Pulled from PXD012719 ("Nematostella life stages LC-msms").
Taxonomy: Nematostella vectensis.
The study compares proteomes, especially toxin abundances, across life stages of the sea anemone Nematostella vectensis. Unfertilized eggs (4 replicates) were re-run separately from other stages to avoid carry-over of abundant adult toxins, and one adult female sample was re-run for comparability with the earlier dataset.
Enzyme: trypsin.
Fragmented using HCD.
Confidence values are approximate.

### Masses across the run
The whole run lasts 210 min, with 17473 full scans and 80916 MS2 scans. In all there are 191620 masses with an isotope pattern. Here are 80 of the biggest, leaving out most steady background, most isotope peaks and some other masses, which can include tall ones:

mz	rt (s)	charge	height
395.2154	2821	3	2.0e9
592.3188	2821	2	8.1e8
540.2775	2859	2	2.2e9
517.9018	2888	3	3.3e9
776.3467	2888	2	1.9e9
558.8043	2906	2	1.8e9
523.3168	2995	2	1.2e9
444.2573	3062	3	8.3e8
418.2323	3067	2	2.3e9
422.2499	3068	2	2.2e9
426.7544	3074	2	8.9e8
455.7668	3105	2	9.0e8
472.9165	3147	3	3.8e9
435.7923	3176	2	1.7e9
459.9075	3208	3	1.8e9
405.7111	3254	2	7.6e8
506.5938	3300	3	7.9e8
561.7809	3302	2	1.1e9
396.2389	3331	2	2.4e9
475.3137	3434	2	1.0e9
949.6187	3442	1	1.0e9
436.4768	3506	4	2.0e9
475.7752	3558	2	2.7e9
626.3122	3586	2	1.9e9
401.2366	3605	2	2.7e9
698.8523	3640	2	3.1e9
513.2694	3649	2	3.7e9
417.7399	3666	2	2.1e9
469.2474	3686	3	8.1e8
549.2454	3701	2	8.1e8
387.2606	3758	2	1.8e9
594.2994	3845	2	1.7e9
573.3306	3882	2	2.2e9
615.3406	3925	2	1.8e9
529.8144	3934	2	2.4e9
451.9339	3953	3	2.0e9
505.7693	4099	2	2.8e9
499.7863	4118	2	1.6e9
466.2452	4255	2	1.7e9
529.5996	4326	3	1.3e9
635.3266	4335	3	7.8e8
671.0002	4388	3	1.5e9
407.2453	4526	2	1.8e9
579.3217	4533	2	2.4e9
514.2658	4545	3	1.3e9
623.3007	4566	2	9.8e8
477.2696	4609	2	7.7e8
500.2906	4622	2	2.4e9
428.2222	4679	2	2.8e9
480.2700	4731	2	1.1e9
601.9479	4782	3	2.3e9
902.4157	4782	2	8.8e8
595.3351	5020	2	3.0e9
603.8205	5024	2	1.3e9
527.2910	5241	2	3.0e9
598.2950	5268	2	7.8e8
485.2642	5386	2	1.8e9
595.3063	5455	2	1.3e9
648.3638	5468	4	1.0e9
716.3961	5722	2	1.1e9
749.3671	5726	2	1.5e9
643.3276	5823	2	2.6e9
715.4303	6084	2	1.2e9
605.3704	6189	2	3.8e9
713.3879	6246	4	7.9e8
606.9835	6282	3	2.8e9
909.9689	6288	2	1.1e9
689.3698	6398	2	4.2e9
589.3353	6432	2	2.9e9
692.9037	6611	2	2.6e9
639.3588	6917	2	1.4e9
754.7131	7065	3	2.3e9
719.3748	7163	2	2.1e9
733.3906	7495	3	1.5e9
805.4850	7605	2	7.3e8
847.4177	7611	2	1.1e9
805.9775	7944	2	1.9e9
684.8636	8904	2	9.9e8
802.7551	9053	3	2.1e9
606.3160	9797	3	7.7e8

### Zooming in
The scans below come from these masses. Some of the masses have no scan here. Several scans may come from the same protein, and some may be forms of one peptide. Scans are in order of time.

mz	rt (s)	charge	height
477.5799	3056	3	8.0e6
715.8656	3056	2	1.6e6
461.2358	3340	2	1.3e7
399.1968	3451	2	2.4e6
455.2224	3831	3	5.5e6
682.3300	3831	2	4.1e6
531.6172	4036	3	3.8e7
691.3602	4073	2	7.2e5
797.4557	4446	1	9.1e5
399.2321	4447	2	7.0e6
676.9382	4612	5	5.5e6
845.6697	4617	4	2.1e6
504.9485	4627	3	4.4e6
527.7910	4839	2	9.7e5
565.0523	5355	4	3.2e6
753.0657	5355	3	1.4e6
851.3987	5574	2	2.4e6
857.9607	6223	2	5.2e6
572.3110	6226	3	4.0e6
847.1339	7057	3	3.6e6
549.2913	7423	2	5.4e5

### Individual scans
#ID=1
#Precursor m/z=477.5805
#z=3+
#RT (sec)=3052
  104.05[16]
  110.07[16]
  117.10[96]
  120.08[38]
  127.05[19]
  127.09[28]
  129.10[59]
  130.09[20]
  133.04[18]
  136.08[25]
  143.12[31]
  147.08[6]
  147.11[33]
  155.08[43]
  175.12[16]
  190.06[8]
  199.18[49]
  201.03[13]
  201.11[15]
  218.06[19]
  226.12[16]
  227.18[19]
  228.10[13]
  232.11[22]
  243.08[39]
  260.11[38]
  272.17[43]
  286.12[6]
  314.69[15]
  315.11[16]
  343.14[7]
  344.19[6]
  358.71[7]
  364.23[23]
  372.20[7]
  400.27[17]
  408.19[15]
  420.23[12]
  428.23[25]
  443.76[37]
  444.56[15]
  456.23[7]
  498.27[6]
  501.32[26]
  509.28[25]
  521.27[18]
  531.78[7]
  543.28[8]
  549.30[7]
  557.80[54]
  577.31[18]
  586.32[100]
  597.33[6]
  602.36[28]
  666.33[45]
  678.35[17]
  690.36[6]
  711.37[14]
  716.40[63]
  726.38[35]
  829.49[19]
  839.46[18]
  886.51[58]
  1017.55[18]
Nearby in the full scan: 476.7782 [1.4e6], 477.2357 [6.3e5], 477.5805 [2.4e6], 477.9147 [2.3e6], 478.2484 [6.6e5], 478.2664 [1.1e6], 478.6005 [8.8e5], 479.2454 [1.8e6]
Fragment assignments: 175.12 -> y1 +R | 272.17 -> y2 +P | 400.27 -> y3 +K | 501.32 -> y4 +T | 602.36 -> y5 +T | 716.40 -> y6 +N | 358.71 -> y6^2+ | 829.49 -> y7 +I | 886.51 -> y8 +G | 443.76 -> y8^2+ | 1017.55 -> y9 +M | 509.28 -> y9^2+ | 557.80 -> y10^2+ +P | 372.20 -> y10^3+ | 586.32 -> y11^2+ +G | 666.33 -> y12^2+ +C(cam) | 444.56 -> y12^3+ | 260.11 -> b2 +VC(cam) | 549.30 -> y10-NH3^2+ | 577.31 -> y11-H2O^2+ | 232.11 -> a2 | 127.09 -> internal GP-CO | 155.08 -> internal GP | 190.06 -> internal C(cam)G-CO | 218.06 -> internal C(cam)G | 286.12 -> internal GPM | 315.11 -> internal C(cam)GP | 343.14 -> internal GPMG | 104.05 -> Imm-M | 133.04 -> Imm-C(cam)
Candidates:
1. VC(cam)GPMGINTTKPR | confident, 99%

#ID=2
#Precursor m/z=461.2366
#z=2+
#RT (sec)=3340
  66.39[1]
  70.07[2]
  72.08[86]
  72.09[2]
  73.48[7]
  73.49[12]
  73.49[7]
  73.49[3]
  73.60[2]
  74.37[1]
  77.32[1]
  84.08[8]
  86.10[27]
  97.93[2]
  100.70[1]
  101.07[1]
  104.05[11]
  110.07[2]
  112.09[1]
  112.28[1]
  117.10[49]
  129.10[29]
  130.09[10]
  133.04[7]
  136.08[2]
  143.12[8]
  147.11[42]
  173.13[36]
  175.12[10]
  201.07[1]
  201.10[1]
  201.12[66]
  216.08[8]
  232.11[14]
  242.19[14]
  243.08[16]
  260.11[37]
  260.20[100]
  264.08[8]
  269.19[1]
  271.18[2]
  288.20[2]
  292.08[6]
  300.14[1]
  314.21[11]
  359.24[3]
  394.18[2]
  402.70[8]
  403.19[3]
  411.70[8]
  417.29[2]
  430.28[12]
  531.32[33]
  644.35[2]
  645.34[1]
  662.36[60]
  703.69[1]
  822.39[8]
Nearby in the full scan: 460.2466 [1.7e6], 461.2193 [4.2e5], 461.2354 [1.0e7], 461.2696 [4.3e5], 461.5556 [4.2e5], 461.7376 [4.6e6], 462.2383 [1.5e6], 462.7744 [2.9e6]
Fragment assignments: 175.12 -> y1 +R | 288.20 -> y2 +L | 359.24 -> y3 +A | 430.28 -> y4 +A | 531.32 -> y5 +T | 662.36 -> y6 +M | 822.39 -> y7 +C(cam) | 411.70 -> y7^2+ | 260.11 -> b2 +VC(cam) | 271.18 -> y2-NH3 | 644.35 -> y6-H2O | 645.34 -> y6-NH3 | 402.70 -> y7-H2O^2+ | 232.11 -> a2 | 264.08 -> internal C(cam)M-CO | 292.08 -> internal C(cam)M | 72.08 -> Imm-V | 86.10 -> Imm-L/I | 104.05 -> Imm-M | 112.09 -> Imm-R-NH3 | 133.04 -> Imm-C(cam)
Candidates:
1. VC(cam)MTAALR | confident, 99%

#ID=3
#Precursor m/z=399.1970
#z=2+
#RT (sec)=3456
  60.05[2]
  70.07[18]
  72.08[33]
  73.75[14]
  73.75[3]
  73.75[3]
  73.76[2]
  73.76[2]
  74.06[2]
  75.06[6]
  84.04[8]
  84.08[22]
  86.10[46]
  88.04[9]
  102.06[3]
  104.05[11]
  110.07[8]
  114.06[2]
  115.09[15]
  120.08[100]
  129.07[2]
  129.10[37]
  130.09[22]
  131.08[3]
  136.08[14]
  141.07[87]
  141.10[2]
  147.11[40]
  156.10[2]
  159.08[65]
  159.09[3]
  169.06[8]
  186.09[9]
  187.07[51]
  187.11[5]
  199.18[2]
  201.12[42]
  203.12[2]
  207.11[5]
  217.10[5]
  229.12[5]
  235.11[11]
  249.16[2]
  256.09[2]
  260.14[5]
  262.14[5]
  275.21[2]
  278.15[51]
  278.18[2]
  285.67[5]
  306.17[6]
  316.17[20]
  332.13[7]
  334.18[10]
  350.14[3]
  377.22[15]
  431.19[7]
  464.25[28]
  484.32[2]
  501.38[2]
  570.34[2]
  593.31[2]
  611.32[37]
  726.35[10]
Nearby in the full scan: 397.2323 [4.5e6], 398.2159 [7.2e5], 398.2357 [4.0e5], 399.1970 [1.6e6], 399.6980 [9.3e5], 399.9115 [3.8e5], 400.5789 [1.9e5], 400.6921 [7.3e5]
Fragment assignments: 147.11 -> y1 +K | 278.15 -> y2 +M | 377.22 -> y3 +V | 464.25 -> y4 +S | 611.32 -> y5 +F | 306.17 -> y5^2+ | 726.35 -> y6 +D | 187.07 -> b2 +AD | 129.10 -> y1-H2O | 130.09 -> y1-NH3 | 260.14 -> y2-H2O | 593.31 -> y5-H2O | 169.06 -> b2-H2O | 159.08 -> a2 | 187.11 -> internal SV | 207.11 -> internal FS-CO | 217.10 -> internal FS-H2O | 235.11 -> internal FS | 316.17 -> internal FSV-H2O | 332.13 -> internal DFS-H2O | 334.18 -> internal FSV | 350.14 -> internal DFS | 60.05 -> Imm-S | 72.08 -> Imm-V | 84.08 -> Imm-K-NH3 | 88.04 -> Imm-D | 104.05 -> Imm-M | 120.08 -> Imm-F
Candidates:
1. ADFSVMK | confident, 99%

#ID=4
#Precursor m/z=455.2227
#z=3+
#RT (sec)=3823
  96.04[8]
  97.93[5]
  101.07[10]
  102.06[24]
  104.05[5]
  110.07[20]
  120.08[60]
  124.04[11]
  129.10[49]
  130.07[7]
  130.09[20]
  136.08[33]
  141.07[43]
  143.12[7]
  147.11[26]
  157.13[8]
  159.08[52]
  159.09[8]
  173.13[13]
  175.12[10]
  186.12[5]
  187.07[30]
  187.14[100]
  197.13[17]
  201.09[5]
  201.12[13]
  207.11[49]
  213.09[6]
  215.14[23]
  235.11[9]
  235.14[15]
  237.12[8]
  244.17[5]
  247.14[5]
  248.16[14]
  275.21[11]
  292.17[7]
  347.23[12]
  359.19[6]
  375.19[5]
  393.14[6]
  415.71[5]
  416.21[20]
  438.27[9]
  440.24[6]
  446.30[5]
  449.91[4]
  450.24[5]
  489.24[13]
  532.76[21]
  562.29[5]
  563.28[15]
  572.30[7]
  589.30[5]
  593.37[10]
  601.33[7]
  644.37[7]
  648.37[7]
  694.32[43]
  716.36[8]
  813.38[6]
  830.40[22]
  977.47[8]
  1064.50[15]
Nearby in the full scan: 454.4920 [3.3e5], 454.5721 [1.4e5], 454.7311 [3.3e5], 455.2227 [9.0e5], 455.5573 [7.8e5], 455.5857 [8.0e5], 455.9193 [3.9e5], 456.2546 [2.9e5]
Fragment assignments: 147.11 -> y1 +K | 275.21 -> y2 +K | 438.27 -> y3 +Y | 601.33 -> y4 +Y | 716.36 -> y5 +D | 830.40 -> y6 +N | 415.71 -> y6^2+ | 977.47 -> y7 +F | 489.24 -> y7^2+ | 1064.50 -> y8 +S | 532.76 -> y8^2+ | 589.30 -> y9^2+ +I | 187.07 -> b2 +GE | 129.10 -> y1-H2O | 130.09 -> y1-NH3 | 813.38 -> y6-NH3 | 159.08 -> a2 | 393.14 -> internal NDY | 102.06 -> Imm-E | 120.08 -> Imm-F | 136.08 -> Imm-Y
Candidates:
1. GEISFNDYYKK | confident, 99%

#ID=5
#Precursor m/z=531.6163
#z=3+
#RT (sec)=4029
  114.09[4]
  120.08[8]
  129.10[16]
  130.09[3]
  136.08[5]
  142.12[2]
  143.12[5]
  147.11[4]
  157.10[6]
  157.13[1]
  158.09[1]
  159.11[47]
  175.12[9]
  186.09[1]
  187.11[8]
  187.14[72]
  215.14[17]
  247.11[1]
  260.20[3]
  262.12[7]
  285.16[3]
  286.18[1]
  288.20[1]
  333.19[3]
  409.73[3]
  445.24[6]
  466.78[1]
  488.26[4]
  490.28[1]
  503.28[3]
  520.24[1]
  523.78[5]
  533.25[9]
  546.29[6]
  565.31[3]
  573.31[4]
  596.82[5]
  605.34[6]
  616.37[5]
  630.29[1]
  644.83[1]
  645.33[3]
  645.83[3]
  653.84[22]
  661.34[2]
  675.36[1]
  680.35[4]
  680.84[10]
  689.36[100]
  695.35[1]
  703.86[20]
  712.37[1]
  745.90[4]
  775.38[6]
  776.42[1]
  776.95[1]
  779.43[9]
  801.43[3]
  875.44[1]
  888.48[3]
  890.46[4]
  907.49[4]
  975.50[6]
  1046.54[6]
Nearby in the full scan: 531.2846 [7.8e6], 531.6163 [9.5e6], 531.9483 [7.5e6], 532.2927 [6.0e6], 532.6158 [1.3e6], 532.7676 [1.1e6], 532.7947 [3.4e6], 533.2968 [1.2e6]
Fragment assignments: 175.12 -> y1 +R | 533.25 -> y4 +PC(cam)T | 661.34 -> y5 +K | 775.38 -> y6 +N | 888.48 -> y7 +L | 975.50 -> y8 +S | 488.26 -> y8^2+ | 1046.54 -> y9 +A | 523.78 -> y9^2+ | 573.31 -> y10^2+ +V | 675.36 -> y12^2+ +GF | 703.86 -> y13^2+ +G | 187.11 -> b2 +SV | 158.09 -> y1-NH3 | 695.35 -> y13-NH3^2+ | 159.11 -> a2 | 262.12 -> internal GGF | 120.08 -> Imm-F
Candidates:
1. SVGGFVASLNKPC(cam)TR | probable, 90%

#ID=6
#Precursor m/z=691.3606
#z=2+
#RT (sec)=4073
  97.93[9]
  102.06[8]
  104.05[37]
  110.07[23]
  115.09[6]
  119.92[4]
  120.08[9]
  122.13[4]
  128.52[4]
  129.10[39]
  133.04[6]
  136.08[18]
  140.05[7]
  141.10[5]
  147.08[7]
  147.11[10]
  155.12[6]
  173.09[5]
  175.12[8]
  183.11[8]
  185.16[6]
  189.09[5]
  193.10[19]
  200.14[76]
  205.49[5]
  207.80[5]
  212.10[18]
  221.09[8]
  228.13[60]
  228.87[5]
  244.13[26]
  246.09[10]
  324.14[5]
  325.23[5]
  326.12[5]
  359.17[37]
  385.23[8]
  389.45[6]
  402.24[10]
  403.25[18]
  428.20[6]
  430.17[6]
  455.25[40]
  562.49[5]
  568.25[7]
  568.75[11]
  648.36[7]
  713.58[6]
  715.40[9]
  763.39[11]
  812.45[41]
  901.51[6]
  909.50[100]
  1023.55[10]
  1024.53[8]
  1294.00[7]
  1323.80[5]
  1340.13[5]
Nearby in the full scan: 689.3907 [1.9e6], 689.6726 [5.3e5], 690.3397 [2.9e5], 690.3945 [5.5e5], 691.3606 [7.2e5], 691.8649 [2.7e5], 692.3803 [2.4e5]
Fragment assignments: 147.11 -> y1 +K | 715.40 -> y7 | 812.45 -> y8 +P | 909.50 -> y9 +P | 455.25 -> y9^2+ | 1023.55 -> y10 +N | 228.13 -> b2 +NL | 359.17 -> b3 +M | 129.10 -> y1-H2O | 244.13 -> y2-H2O | 200.14 -> a2 | 212.10 -> internal NP | 246.09 -> internal MN | 104.05 -> Imm-M
Candidates:
1. NLMNPPPGTVVDK | confident, 99%

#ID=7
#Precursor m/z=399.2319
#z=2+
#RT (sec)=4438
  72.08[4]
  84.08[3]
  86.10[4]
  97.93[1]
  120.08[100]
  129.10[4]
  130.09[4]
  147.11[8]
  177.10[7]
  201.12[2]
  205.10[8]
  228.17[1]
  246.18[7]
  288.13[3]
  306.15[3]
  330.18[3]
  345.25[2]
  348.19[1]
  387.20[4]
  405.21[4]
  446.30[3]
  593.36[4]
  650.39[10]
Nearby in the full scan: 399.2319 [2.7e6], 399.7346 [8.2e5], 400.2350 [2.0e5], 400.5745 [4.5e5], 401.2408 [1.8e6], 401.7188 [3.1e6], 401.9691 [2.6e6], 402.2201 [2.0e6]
Fragment assignments: 147.11 -> y1 +K | 246.18 -> y2 +V | 345.25 -> y3 +V | 446.30 -> y4 +T | 593.36 -> y5 +F | 650.39 -> y6 +G | 205.10 -> b2 +FG | 129.10 -> y1-H2O | 130.09 -> y1-NH3 | 228.17 -> y2-H2O | 177.10 -> a2 | 201.12 -> internal TV | 288.13 -> internal GFT-H2O | 306.15 -> internal GFT | 330.18 -> internal FTV-H2O | 348.19 -> internal FTV | 405.21 -> internal GFTV | 72.08 -> Imm-V | 84.08 -> Imm-K-NH3 | 120.08 -> Imm-F
Candidates:
1. FGFTVVK | confident, 98%

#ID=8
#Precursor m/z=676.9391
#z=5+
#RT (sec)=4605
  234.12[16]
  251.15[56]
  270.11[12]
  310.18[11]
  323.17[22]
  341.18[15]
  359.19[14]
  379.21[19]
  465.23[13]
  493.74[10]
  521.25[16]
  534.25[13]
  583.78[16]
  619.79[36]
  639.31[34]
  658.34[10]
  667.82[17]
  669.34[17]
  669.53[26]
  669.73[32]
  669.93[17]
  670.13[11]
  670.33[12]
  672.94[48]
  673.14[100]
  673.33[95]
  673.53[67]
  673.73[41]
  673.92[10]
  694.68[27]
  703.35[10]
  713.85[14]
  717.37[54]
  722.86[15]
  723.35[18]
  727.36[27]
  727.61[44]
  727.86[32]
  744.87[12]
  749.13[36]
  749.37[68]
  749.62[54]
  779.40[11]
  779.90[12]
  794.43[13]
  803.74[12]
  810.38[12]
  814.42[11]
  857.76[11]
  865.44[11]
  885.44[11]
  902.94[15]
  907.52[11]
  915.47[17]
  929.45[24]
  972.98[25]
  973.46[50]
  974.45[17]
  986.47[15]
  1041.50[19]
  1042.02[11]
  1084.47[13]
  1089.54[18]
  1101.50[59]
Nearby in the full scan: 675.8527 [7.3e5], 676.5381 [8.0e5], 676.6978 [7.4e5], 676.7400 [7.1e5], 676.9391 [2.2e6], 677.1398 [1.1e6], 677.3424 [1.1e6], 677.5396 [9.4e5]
Fragment assignments: 310.18 -> y2 +YK | 1089.54 -> y8 | 814.42 -> y13^2+ | 915.47 -> y15^2+ +TT | 972.98 -> y16^2+ +D | 1041.50 -> y17^2+ +H | 694.68 -> y17^3+ | 857.76 -> y21^3+ | 749.37 -> y6-NH3 | 270.11 -> b3-NH3 | 534.25 -> b10-H2O^2+ | 583.78 -> b11-H2O^2+ | 672.94 -> parent-H2O^5+ | 673.14 -> parent-NH3^5+ | 673.33 -> parent-NH3^5+ isotope | 673.53 -> parent-NH3^5+ 2nd isotope | 673.73 -> parent-NH3^5+ 3rd isotope
Candidates:
1. QGTVSPTHYNVIHDTTGLRPDHWQQLSYK picked at isotope +2 | probable, 85%
2. none of these | unlikely, 15%

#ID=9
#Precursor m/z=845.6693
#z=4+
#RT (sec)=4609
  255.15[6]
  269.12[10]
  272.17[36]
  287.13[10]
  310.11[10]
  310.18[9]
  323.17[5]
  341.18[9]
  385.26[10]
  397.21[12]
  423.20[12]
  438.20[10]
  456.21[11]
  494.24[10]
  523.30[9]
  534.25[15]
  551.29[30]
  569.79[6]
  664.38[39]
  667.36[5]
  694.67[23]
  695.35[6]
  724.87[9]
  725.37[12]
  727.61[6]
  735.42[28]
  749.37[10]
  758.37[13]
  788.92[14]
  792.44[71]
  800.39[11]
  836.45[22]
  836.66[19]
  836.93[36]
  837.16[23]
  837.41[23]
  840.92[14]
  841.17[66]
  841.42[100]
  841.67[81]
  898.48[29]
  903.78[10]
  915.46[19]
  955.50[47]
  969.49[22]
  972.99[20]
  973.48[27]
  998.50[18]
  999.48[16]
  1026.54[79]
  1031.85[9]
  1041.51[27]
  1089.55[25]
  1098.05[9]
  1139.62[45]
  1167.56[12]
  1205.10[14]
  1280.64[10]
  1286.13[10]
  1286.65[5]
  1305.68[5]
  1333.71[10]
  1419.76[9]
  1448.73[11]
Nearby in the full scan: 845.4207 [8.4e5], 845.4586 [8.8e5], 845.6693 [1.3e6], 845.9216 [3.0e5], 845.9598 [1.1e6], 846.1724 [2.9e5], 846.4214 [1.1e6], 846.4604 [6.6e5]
Fragment assignments: 310.18 -> y2 +YK | 397.21 -> y3 +S | 1089.55 -> y8 | 915.46 -> y15^2+ | 972.99 -> y16^2+ +D | 1041.51 -> y17^2+ +H | 694.67 -> y17^3+ | 1098.05 -> y18^2+ +I | 1205.10 -> y20^2+ +N(deam)V | 1286.65 -> y21^2+ +Y | 903.78 -> y22^3+ +H | 1031.85 -> y26^3+ | 287.13 -> b3 +QGT | 749.37 -> y6-NH3 | 269.12 -> b3-H2O | 456.21 -> b5-NH3 | 1167.56 -> b11-H2O | 1280.64 -> b12-H2O | 841.17 -> parent-H2O^4+ | 841.42 -> parent-NH3^4+ | 423.20 -> internal SPTH | 841.67 -> parent-NH3^4+ isotope | 973.48 -> y16^2+ isotope
Candidates:
1. QGTVSPTHYN(deam)VIHDTTGLRPDHWQQLSYK | possible, 55%
2. QGTVSPTHYNVIHDTTGLRPDHWQQLSYK picked at isotope +1 | unlikely, 30%
3. none of these | unlikely, 15%
The extra dalton could be deamidation or an isotope peak.

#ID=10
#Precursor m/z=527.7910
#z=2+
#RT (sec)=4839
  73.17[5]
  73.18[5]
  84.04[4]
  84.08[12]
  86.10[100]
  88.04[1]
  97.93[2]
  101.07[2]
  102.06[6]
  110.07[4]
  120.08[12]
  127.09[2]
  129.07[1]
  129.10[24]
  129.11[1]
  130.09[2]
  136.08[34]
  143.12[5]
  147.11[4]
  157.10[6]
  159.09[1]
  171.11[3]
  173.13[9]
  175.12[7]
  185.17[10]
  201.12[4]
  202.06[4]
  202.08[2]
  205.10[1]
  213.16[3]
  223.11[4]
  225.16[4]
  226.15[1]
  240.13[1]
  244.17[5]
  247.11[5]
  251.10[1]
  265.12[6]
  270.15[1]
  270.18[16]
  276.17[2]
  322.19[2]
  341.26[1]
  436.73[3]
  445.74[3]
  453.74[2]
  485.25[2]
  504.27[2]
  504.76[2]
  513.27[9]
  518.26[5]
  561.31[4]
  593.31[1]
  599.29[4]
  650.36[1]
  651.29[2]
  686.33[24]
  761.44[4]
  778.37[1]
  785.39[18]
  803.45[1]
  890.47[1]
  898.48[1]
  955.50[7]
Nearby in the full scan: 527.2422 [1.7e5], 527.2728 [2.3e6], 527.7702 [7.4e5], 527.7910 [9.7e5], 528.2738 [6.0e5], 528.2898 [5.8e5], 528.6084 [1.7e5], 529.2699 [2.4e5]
Fragment assignments: 175.12 -> y1 +R | 322.19 -> y2 +F | 485.25 -> y3 +Y | 599.29 -> y4 +N | 686.33 -> y5 +S | 785.39 -> y6 +V | 898.48 -> y7 +I | 955.50 -> y8 +G | 157.10 -> b2 +VG | 270.18 -> b3 +I | 129.10 -> a2 | 143.12 -> internal GI-CO | 171.11 -> internal GI | 185.17 -> internal IV-CO | 202.08 -> internal SN | 213.16 -> internal IV | 86.10 -> Imm-L/I | 120.08 -> Imm-F | 129.11 -> Imm-R | 136.08 -> Imm-Y
Candidates:
1. VGIVSNYFR | probable, 90%

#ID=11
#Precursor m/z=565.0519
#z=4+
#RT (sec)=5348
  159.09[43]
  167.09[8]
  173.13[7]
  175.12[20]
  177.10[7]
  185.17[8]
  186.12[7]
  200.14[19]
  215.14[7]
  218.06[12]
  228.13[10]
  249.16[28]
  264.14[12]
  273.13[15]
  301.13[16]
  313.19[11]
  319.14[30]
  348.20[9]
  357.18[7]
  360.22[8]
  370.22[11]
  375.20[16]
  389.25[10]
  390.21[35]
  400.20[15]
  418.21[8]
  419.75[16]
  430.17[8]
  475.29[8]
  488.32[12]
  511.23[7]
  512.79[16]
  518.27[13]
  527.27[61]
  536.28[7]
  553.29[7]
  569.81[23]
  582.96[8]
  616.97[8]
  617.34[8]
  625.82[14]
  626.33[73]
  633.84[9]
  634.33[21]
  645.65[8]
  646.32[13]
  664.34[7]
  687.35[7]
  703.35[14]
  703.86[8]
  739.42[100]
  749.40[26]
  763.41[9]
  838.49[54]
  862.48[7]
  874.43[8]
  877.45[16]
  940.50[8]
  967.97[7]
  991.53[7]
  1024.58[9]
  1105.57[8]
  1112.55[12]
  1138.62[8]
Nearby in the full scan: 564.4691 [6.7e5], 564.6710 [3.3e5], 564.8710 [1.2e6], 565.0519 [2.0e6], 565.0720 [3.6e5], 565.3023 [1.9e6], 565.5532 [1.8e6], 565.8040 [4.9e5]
Fragment assignments: 175.12 -> y1 +R | 390.21 -> y3 +TN | 527.27 -> y4 +H | 264.14 -> y4^2+ | 626.33 -> y5 +V | 739.42 -> y6 +I | 370.22 -> y6^2+ | 838.49 -> y7 +V | 419.75 -> y7^2+ | 1024.58 -> y8 +W | 512.79 -> y8^2+ | 1138.62 -> y9 +N | 569.81 -> y9^2+ | 634.33 -> y10^2+ +E | 664.34 -> b7 | 763.41 -> b8 +V | 877.45 -> b9 +N | 625.82 -> y10-NH3^2+ | 200.14 -> internal NL-CO | 228.13 -> internal NL | 273.13 -> internal NW-CO | 301.13 -> internal NW | 348.20 -> internal PLH | 357.18 -> internal NLE | 400.20 -> internal NWV | 430.17 -> internal ENW | 536.28 -> internal PLHST | 159.09 -> Imm-W
Candidates:
1. GAPLHSTVNLENWVIVHTNR | confident, 99%

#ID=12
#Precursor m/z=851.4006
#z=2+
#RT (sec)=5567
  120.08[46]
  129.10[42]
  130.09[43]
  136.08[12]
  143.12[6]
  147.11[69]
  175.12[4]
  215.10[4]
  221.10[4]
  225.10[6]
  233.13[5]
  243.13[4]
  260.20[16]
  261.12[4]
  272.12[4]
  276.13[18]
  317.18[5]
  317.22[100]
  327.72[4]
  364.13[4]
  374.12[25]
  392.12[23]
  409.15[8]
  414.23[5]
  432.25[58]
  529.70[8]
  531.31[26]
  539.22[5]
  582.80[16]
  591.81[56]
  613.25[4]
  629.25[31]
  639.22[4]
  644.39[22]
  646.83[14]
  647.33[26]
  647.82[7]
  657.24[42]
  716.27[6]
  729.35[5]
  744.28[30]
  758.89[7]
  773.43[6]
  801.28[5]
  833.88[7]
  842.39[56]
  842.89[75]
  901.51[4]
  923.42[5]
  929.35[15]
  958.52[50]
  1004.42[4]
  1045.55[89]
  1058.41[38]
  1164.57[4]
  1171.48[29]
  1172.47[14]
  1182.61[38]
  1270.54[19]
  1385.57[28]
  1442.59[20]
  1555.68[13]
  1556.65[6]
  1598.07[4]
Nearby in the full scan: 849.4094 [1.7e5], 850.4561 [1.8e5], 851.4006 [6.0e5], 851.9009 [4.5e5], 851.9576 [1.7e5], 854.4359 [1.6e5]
Fragment assignments: 147.11 -> y1 +K | 260.20 -> y2 +L | 317.22 -> y3 +G | 432.25 -> y4 +D | 531.31 -> y5 +V | 644.39 -> y6 +L | 773.43 -> y7 +E | 901.51 -> y8 +Q | 958.52 -> y9 +G | 1045.55 -> y10 +S | 1182.61 -> y11 +H | 591.81 -> y11^2+ | 392.12 -> b3 +C(pyrocam)TF | 657.24 -> b5 +QH | 744.28 -> b6 +S | 929.35 -> b8 +GQ | 1058.41 -> b9 +E | 529.70 -> b9^2+ | 1171.48 -> b10 +L | 1270.54 -> b11 +V | 1385.57 -> b12 +D | 1442.59 -> b13 +G | 1555.68 -> b14 +L | 129.10 -> y1-H2O | 130.09 -> y1-NH3 | 414.23 -> y4-H2O | 582.80 -> y11-H2O^2+ | 646.83 -> y12-H2O^2+ | 647.33 -> y12-NH3^2+ | 374.12 -> b3-H2O | 639.22 -> b5-H2O | 364.13 -> a3 | 629.25 -> a5 | 842.39 -> parent-H2O^2+ | 842.89 -> parent-NH3^2+ | 215.10 -> internal VD | 225.10 -> internal HS | 243.13 -> internal EL | 272.12 -> internal VDG | 276.13 -> internal FQ | 120.08 -> Imm-F
Candidates:
1. C(pyrocam)TFQHSGQELVDGLK | likely, 70%
2. none of these | unlikely, 30%

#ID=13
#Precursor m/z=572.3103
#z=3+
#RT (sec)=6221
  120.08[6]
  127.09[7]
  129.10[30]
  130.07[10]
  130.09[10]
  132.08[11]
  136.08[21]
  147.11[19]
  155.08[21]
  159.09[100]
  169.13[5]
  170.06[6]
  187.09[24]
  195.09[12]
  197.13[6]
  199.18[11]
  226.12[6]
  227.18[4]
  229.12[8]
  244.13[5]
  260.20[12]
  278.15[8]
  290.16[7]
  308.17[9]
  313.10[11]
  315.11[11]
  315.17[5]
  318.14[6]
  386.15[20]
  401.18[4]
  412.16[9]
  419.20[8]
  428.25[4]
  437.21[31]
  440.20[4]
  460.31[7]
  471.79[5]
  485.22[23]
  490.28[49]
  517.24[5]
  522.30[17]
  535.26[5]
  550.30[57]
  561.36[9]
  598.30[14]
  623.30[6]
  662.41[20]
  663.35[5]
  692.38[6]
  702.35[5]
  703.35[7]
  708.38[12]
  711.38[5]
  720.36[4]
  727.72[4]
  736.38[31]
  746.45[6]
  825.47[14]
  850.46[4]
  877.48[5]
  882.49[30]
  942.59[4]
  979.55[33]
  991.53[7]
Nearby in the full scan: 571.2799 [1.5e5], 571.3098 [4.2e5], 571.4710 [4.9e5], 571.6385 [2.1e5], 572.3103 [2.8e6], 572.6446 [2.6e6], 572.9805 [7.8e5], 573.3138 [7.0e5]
Fragment assignments: 147.11 -> y1 +K | 260.20 -> y2 +L | 460.31 -> y4 +SI | 561.36 -> y5 +T | 662.41 -> y6 +T | 825.47 -> y7 +Y | 882.49 -> y8 +G | 979.55 -> y9 +P | 490.28 -> y9^2+ | 195.09 -> b2 +HG | 308.17 -> b3 +L | 437.21 -> b4 +E | 550.30 -> b5 +L | 736.38 -> b6 +W | 129.10 -> y1-H2O | 130.09 -> y1-NH3 | 290.16 -> b3-H2O | 419.20 -> b4-H2O | 522.30 -> a5 | 708.38 -> a6 | 127.09 -> internal PG-CO | 155.08 -> internal PG | 199.18 -> internal IL-CO | 227.18 -> internal IL | 318.14 -> internal PGY | 136.08 -> Imm-Y | 159.09 -> Imm-W
Candidates:
1. HGLELWPGYTTSILK | confident, 99%

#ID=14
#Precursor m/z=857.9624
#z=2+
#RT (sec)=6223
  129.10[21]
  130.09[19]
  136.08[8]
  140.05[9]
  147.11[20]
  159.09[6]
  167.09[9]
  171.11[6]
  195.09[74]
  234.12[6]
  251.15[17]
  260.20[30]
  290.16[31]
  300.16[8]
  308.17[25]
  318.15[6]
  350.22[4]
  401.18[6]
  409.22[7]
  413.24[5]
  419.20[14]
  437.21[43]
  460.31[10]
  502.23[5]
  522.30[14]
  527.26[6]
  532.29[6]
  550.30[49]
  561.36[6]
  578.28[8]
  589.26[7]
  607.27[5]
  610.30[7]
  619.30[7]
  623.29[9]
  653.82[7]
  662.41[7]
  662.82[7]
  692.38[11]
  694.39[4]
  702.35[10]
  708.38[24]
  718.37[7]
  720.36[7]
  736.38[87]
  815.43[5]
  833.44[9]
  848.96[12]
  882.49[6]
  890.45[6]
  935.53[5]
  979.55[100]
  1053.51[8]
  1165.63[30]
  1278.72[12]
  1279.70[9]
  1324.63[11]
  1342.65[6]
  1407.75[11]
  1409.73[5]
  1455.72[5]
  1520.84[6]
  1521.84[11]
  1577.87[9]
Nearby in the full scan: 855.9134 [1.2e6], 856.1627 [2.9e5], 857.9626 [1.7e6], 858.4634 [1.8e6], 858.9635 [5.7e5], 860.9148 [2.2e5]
Same neutral mass as scan 13, in a different charge state and at about the same time. The peaks in common include that scan's b6, y1, y2, y4, y5, y6, y8 and y9.
Fragment assignments: 147.11 -> y1 +K | 260.20 -> y2 +L | 460.31 -> y4 +SI | 561.36 -> y5 +T | 662.41 -> y6 +T | 413.24 -> y7^2+ +Y | 882.49 -> y8 +G | 979.55 -> y9 +P | 1165.63 -> y10 +W | 1278.72 -> y11 +L | 1407.75 -> y12 +E | 1520.84 -> y13 +L | 1577.87 -> y14 +G | 195.09 -> b2 +HG | 308.17 -> b3 +L | 437.21 -> b4 +E | 550.30 -> b5 +L | 736.38 -> b6 +W | 833.44 -> b7 +P | 890.45 -> b8 +G | 1053.51 -> b9 +Y | 527.26 -> b9^2+ | 1342.65 -> b12 +TTS | 1455.72 -> b13 +I | 129.10 -> y1-H2O | 130.09 -> y1-NH3 | 290.16 -> b3-H2O | 532.29 -> b5-H2O | 718.37 -> b6-H2O | 619.30 -> b11-H2O^2+ | 1324.63 -> b12-H2O | 662.82 -> b12-H2O^2+ | 167.09 -> a2 | 409.22 -> a4 | 522.30 -> a5 | 708.38 -> a6 | 848.96 -> parent-H2O^2+ | 171.11 -> internal GL | 300.16 -> internal GLE | 318.15 -> internal PGY | 136.08 -> Imm-Y | 159.09 -> Imm-W | 1521.84 -> y13 isotope
Candidates:
1. HGLELWPGYTTSILK | confident, 99%

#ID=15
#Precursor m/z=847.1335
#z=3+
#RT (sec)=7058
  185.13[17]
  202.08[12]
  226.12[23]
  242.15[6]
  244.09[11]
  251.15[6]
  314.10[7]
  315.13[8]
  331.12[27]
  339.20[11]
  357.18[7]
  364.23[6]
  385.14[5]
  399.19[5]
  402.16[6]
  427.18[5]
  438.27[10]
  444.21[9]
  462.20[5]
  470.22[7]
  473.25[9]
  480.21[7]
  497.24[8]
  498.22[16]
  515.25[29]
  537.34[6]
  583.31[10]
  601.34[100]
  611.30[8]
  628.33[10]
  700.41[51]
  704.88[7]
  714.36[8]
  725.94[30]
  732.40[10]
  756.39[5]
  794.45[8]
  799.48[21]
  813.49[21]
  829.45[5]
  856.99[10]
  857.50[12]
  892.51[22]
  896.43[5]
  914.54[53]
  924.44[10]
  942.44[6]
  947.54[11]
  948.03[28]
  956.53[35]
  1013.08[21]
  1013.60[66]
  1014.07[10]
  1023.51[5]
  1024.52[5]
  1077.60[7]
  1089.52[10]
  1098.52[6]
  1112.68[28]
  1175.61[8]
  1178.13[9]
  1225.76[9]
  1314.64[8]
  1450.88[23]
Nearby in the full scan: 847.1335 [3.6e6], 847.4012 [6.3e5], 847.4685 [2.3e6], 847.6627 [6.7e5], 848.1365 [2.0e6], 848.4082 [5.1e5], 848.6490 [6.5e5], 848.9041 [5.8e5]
Fragment assignments: 601.34 -> y5 | 700.41 -> y6 +V | 813.49 -> y7 +I | 914.54 -> y8 +T | 1013.60 -> y9 +V | 1112.68 -> y10 +V | 1225.76 -> y11 +I | 1450.88 -> y13 +PQ | 725.94 -> y13^2+ | 799.48 -> y14^2+ +F | 856.99 -> y15^2+ +D | 892.51 -> y16^2+ +A | 956.53 -> y17^2+ +Q | 1013.08 -> y18^2+ +I | 1077.60 -> y19^2+ +E | 1178.13 -> y21^2+ +SN | 185.13 -> b2 +AL | 515.25 -> b5 +SNE | 628.33 -> b6 +I | 756.39 -> b7 +Q | 942.44 -> b9 +AD | 1089.52 -> b10 +F | 1314.64 -> b12 +PQ | 947.54 -> y17-H2O^2+ | 948.03 -> y17-NH3^2+ | 497.24 -> b5-H2O | 498.22 -> b5-NH3 | 611.30 -> b6-NH3 | 924.44 -> b9-H2O | 202.08 -> internal SN | 226.12 -> internal PQ | 242.15 -> internal IQ | 244.09 -> internal NE | 315.13 -> internal QAD | 331.12 -> internal SNE | 339.20 -> internal PQI | 357.18 -> internal NEI | 438.27 -> internal PQIV | 444.21 -> internal LSNE | 462.20 -> internal QADF | 537.34 -> internal PQIVV | 857.50 -> y15^2+ isotope
Candidates:
1. ALSNEIQADFPQIVVTIVPSNRK | confident, 99%

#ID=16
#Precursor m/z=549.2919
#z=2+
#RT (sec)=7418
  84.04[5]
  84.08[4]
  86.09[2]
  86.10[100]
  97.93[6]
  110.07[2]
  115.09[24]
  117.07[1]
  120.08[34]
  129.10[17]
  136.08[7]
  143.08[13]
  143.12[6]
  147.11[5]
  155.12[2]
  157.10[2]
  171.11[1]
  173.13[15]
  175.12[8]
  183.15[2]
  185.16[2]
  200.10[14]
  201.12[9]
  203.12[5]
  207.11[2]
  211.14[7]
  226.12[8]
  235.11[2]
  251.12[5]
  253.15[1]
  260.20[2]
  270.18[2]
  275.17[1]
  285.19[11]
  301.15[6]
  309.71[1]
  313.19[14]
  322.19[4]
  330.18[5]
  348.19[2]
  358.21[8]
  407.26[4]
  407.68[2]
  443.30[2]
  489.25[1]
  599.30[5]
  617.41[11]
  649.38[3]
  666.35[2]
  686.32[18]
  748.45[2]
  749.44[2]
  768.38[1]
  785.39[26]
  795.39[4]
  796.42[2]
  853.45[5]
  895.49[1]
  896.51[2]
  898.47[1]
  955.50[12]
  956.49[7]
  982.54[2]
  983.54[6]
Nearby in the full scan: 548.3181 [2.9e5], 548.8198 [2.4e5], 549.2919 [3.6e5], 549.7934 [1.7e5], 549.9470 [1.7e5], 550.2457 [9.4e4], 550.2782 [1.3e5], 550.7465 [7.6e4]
Compared with scan 10, the neutral mass is about 43.00 Da heavier. The peaks in common include scan 10's y1, y2, y4, y5, y6, y7 and y8. Shifted by that mass: that scan's b2 to 200.10, b3 to 313.19.
Fragment assignments: 175.12 -> y1 +R | 322.19 -> y2 +F | 599.30 -> y4 +NY | 686.32 -> y5 +S | 785.39 -> y6 +V | 898.47 -> y7 +I | 955.50 -> y8 +G | 143.08 -> b1 +(carb)-V | 200.10 -> b2 +G | 313.19 -> b3 +I | 115.09 -> a1 | 285.19 -> a3 | 143.12 -> internal GI-CO | 171.11 -> internal GI | 270.18 -> internal GIV | 301.15 -> internal VSN | 86.10 -> Imm-L/I | 120.08 -> Imm-F | 136.08 -> Imm-Y
Candidates:
1. (carb)-VGIVSNYFR | probable, 85%
2. none of these | unlikely, 15%

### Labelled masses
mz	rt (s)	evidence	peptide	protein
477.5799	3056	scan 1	VC(cam)GPMGINTTKPR	Piwi1 (A0A286RTH9)
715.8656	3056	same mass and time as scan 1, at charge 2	VC(cam)GPMGINTTKPR	Piwi1 (A0A286RTH9)
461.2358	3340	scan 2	VC(cam)MTAALR	Piwi1 (A0A286RTH9)
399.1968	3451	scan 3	ADFSVMK	Piwi1 (A0A286RTH9)
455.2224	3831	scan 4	GEISFNDYYKK	Piwi1 (A0A286RTH9)
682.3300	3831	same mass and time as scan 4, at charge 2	GEISFNDYYKK	Piwi1 (A0A286RTH9)
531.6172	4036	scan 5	SVGGFVASLNKPC(cam)TR	Piwi1 (A0A286RTH9)
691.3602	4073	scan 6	NLMNPPPGTVVDK	Piwi1 (A0A286RTH9)
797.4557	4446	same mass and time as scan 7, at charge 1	FGFTVVK	Piwi1 (A0A286RTH9)
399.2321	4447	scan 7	FGFTVVK	Piwi1 (A0A286RTH9)
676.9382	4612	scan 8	QGTVSPTHYNVIHDTTGLRPDHWQQLSYK picked at isotope +2	Piwi1 (A0A286RTH9)
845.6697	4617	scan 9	QGTVSPTHYN(deam)VIHDTTGLRPDHWQQLSYK (uncertain)	Piwi1 (A0A286RTH9)
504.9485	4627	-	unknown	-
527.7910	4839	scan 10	VGIVSNYFR	Piwi1 (A0A286RTH9)
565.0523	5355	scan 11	GAPLHSTVNLENWVIVHTNR	Piwi1 (A0A286RTH9)
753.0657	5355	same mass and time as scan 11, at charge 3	GAPLHSTVNLENWVIVHTNR	Piwi1 (A0A286RTH9)
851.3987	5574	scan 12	C(pyrocam)TFQHSGQELVDGLK (uncertain)	Piwi1 (A0A286RTH9), if the peptide is right
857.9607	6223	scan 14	HGLELWPGYTTSILK	Piwi1 (A0A286RTH9)
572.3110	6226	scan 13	HGLELWPGYTTSILK	Piwi1 (A0A286RTH9)
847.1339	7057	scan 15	ALSNEIQADFPQIVVTIVPSNRK	Piwi1 (A0A286RTH9)
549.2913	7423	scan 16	(carb)-VGIVSNYFR	Piwi1 (A0A286RTH9)

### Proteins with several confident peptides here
- Scans 1, 2, 3, 4, 5, 6, 7, 8, 9, 10, 11, 13, 14, 15 and 16: 12 peptides of Piwi1 (A0A286RTH9). These scans cover residues 112-120, 248-262, 342-352, 406-412, 492-511, 526-538, 553-575, 653-667, 687-694, 745-751, 770-782 and 801-829 of its 876 residues. Scan 12 may belong here too.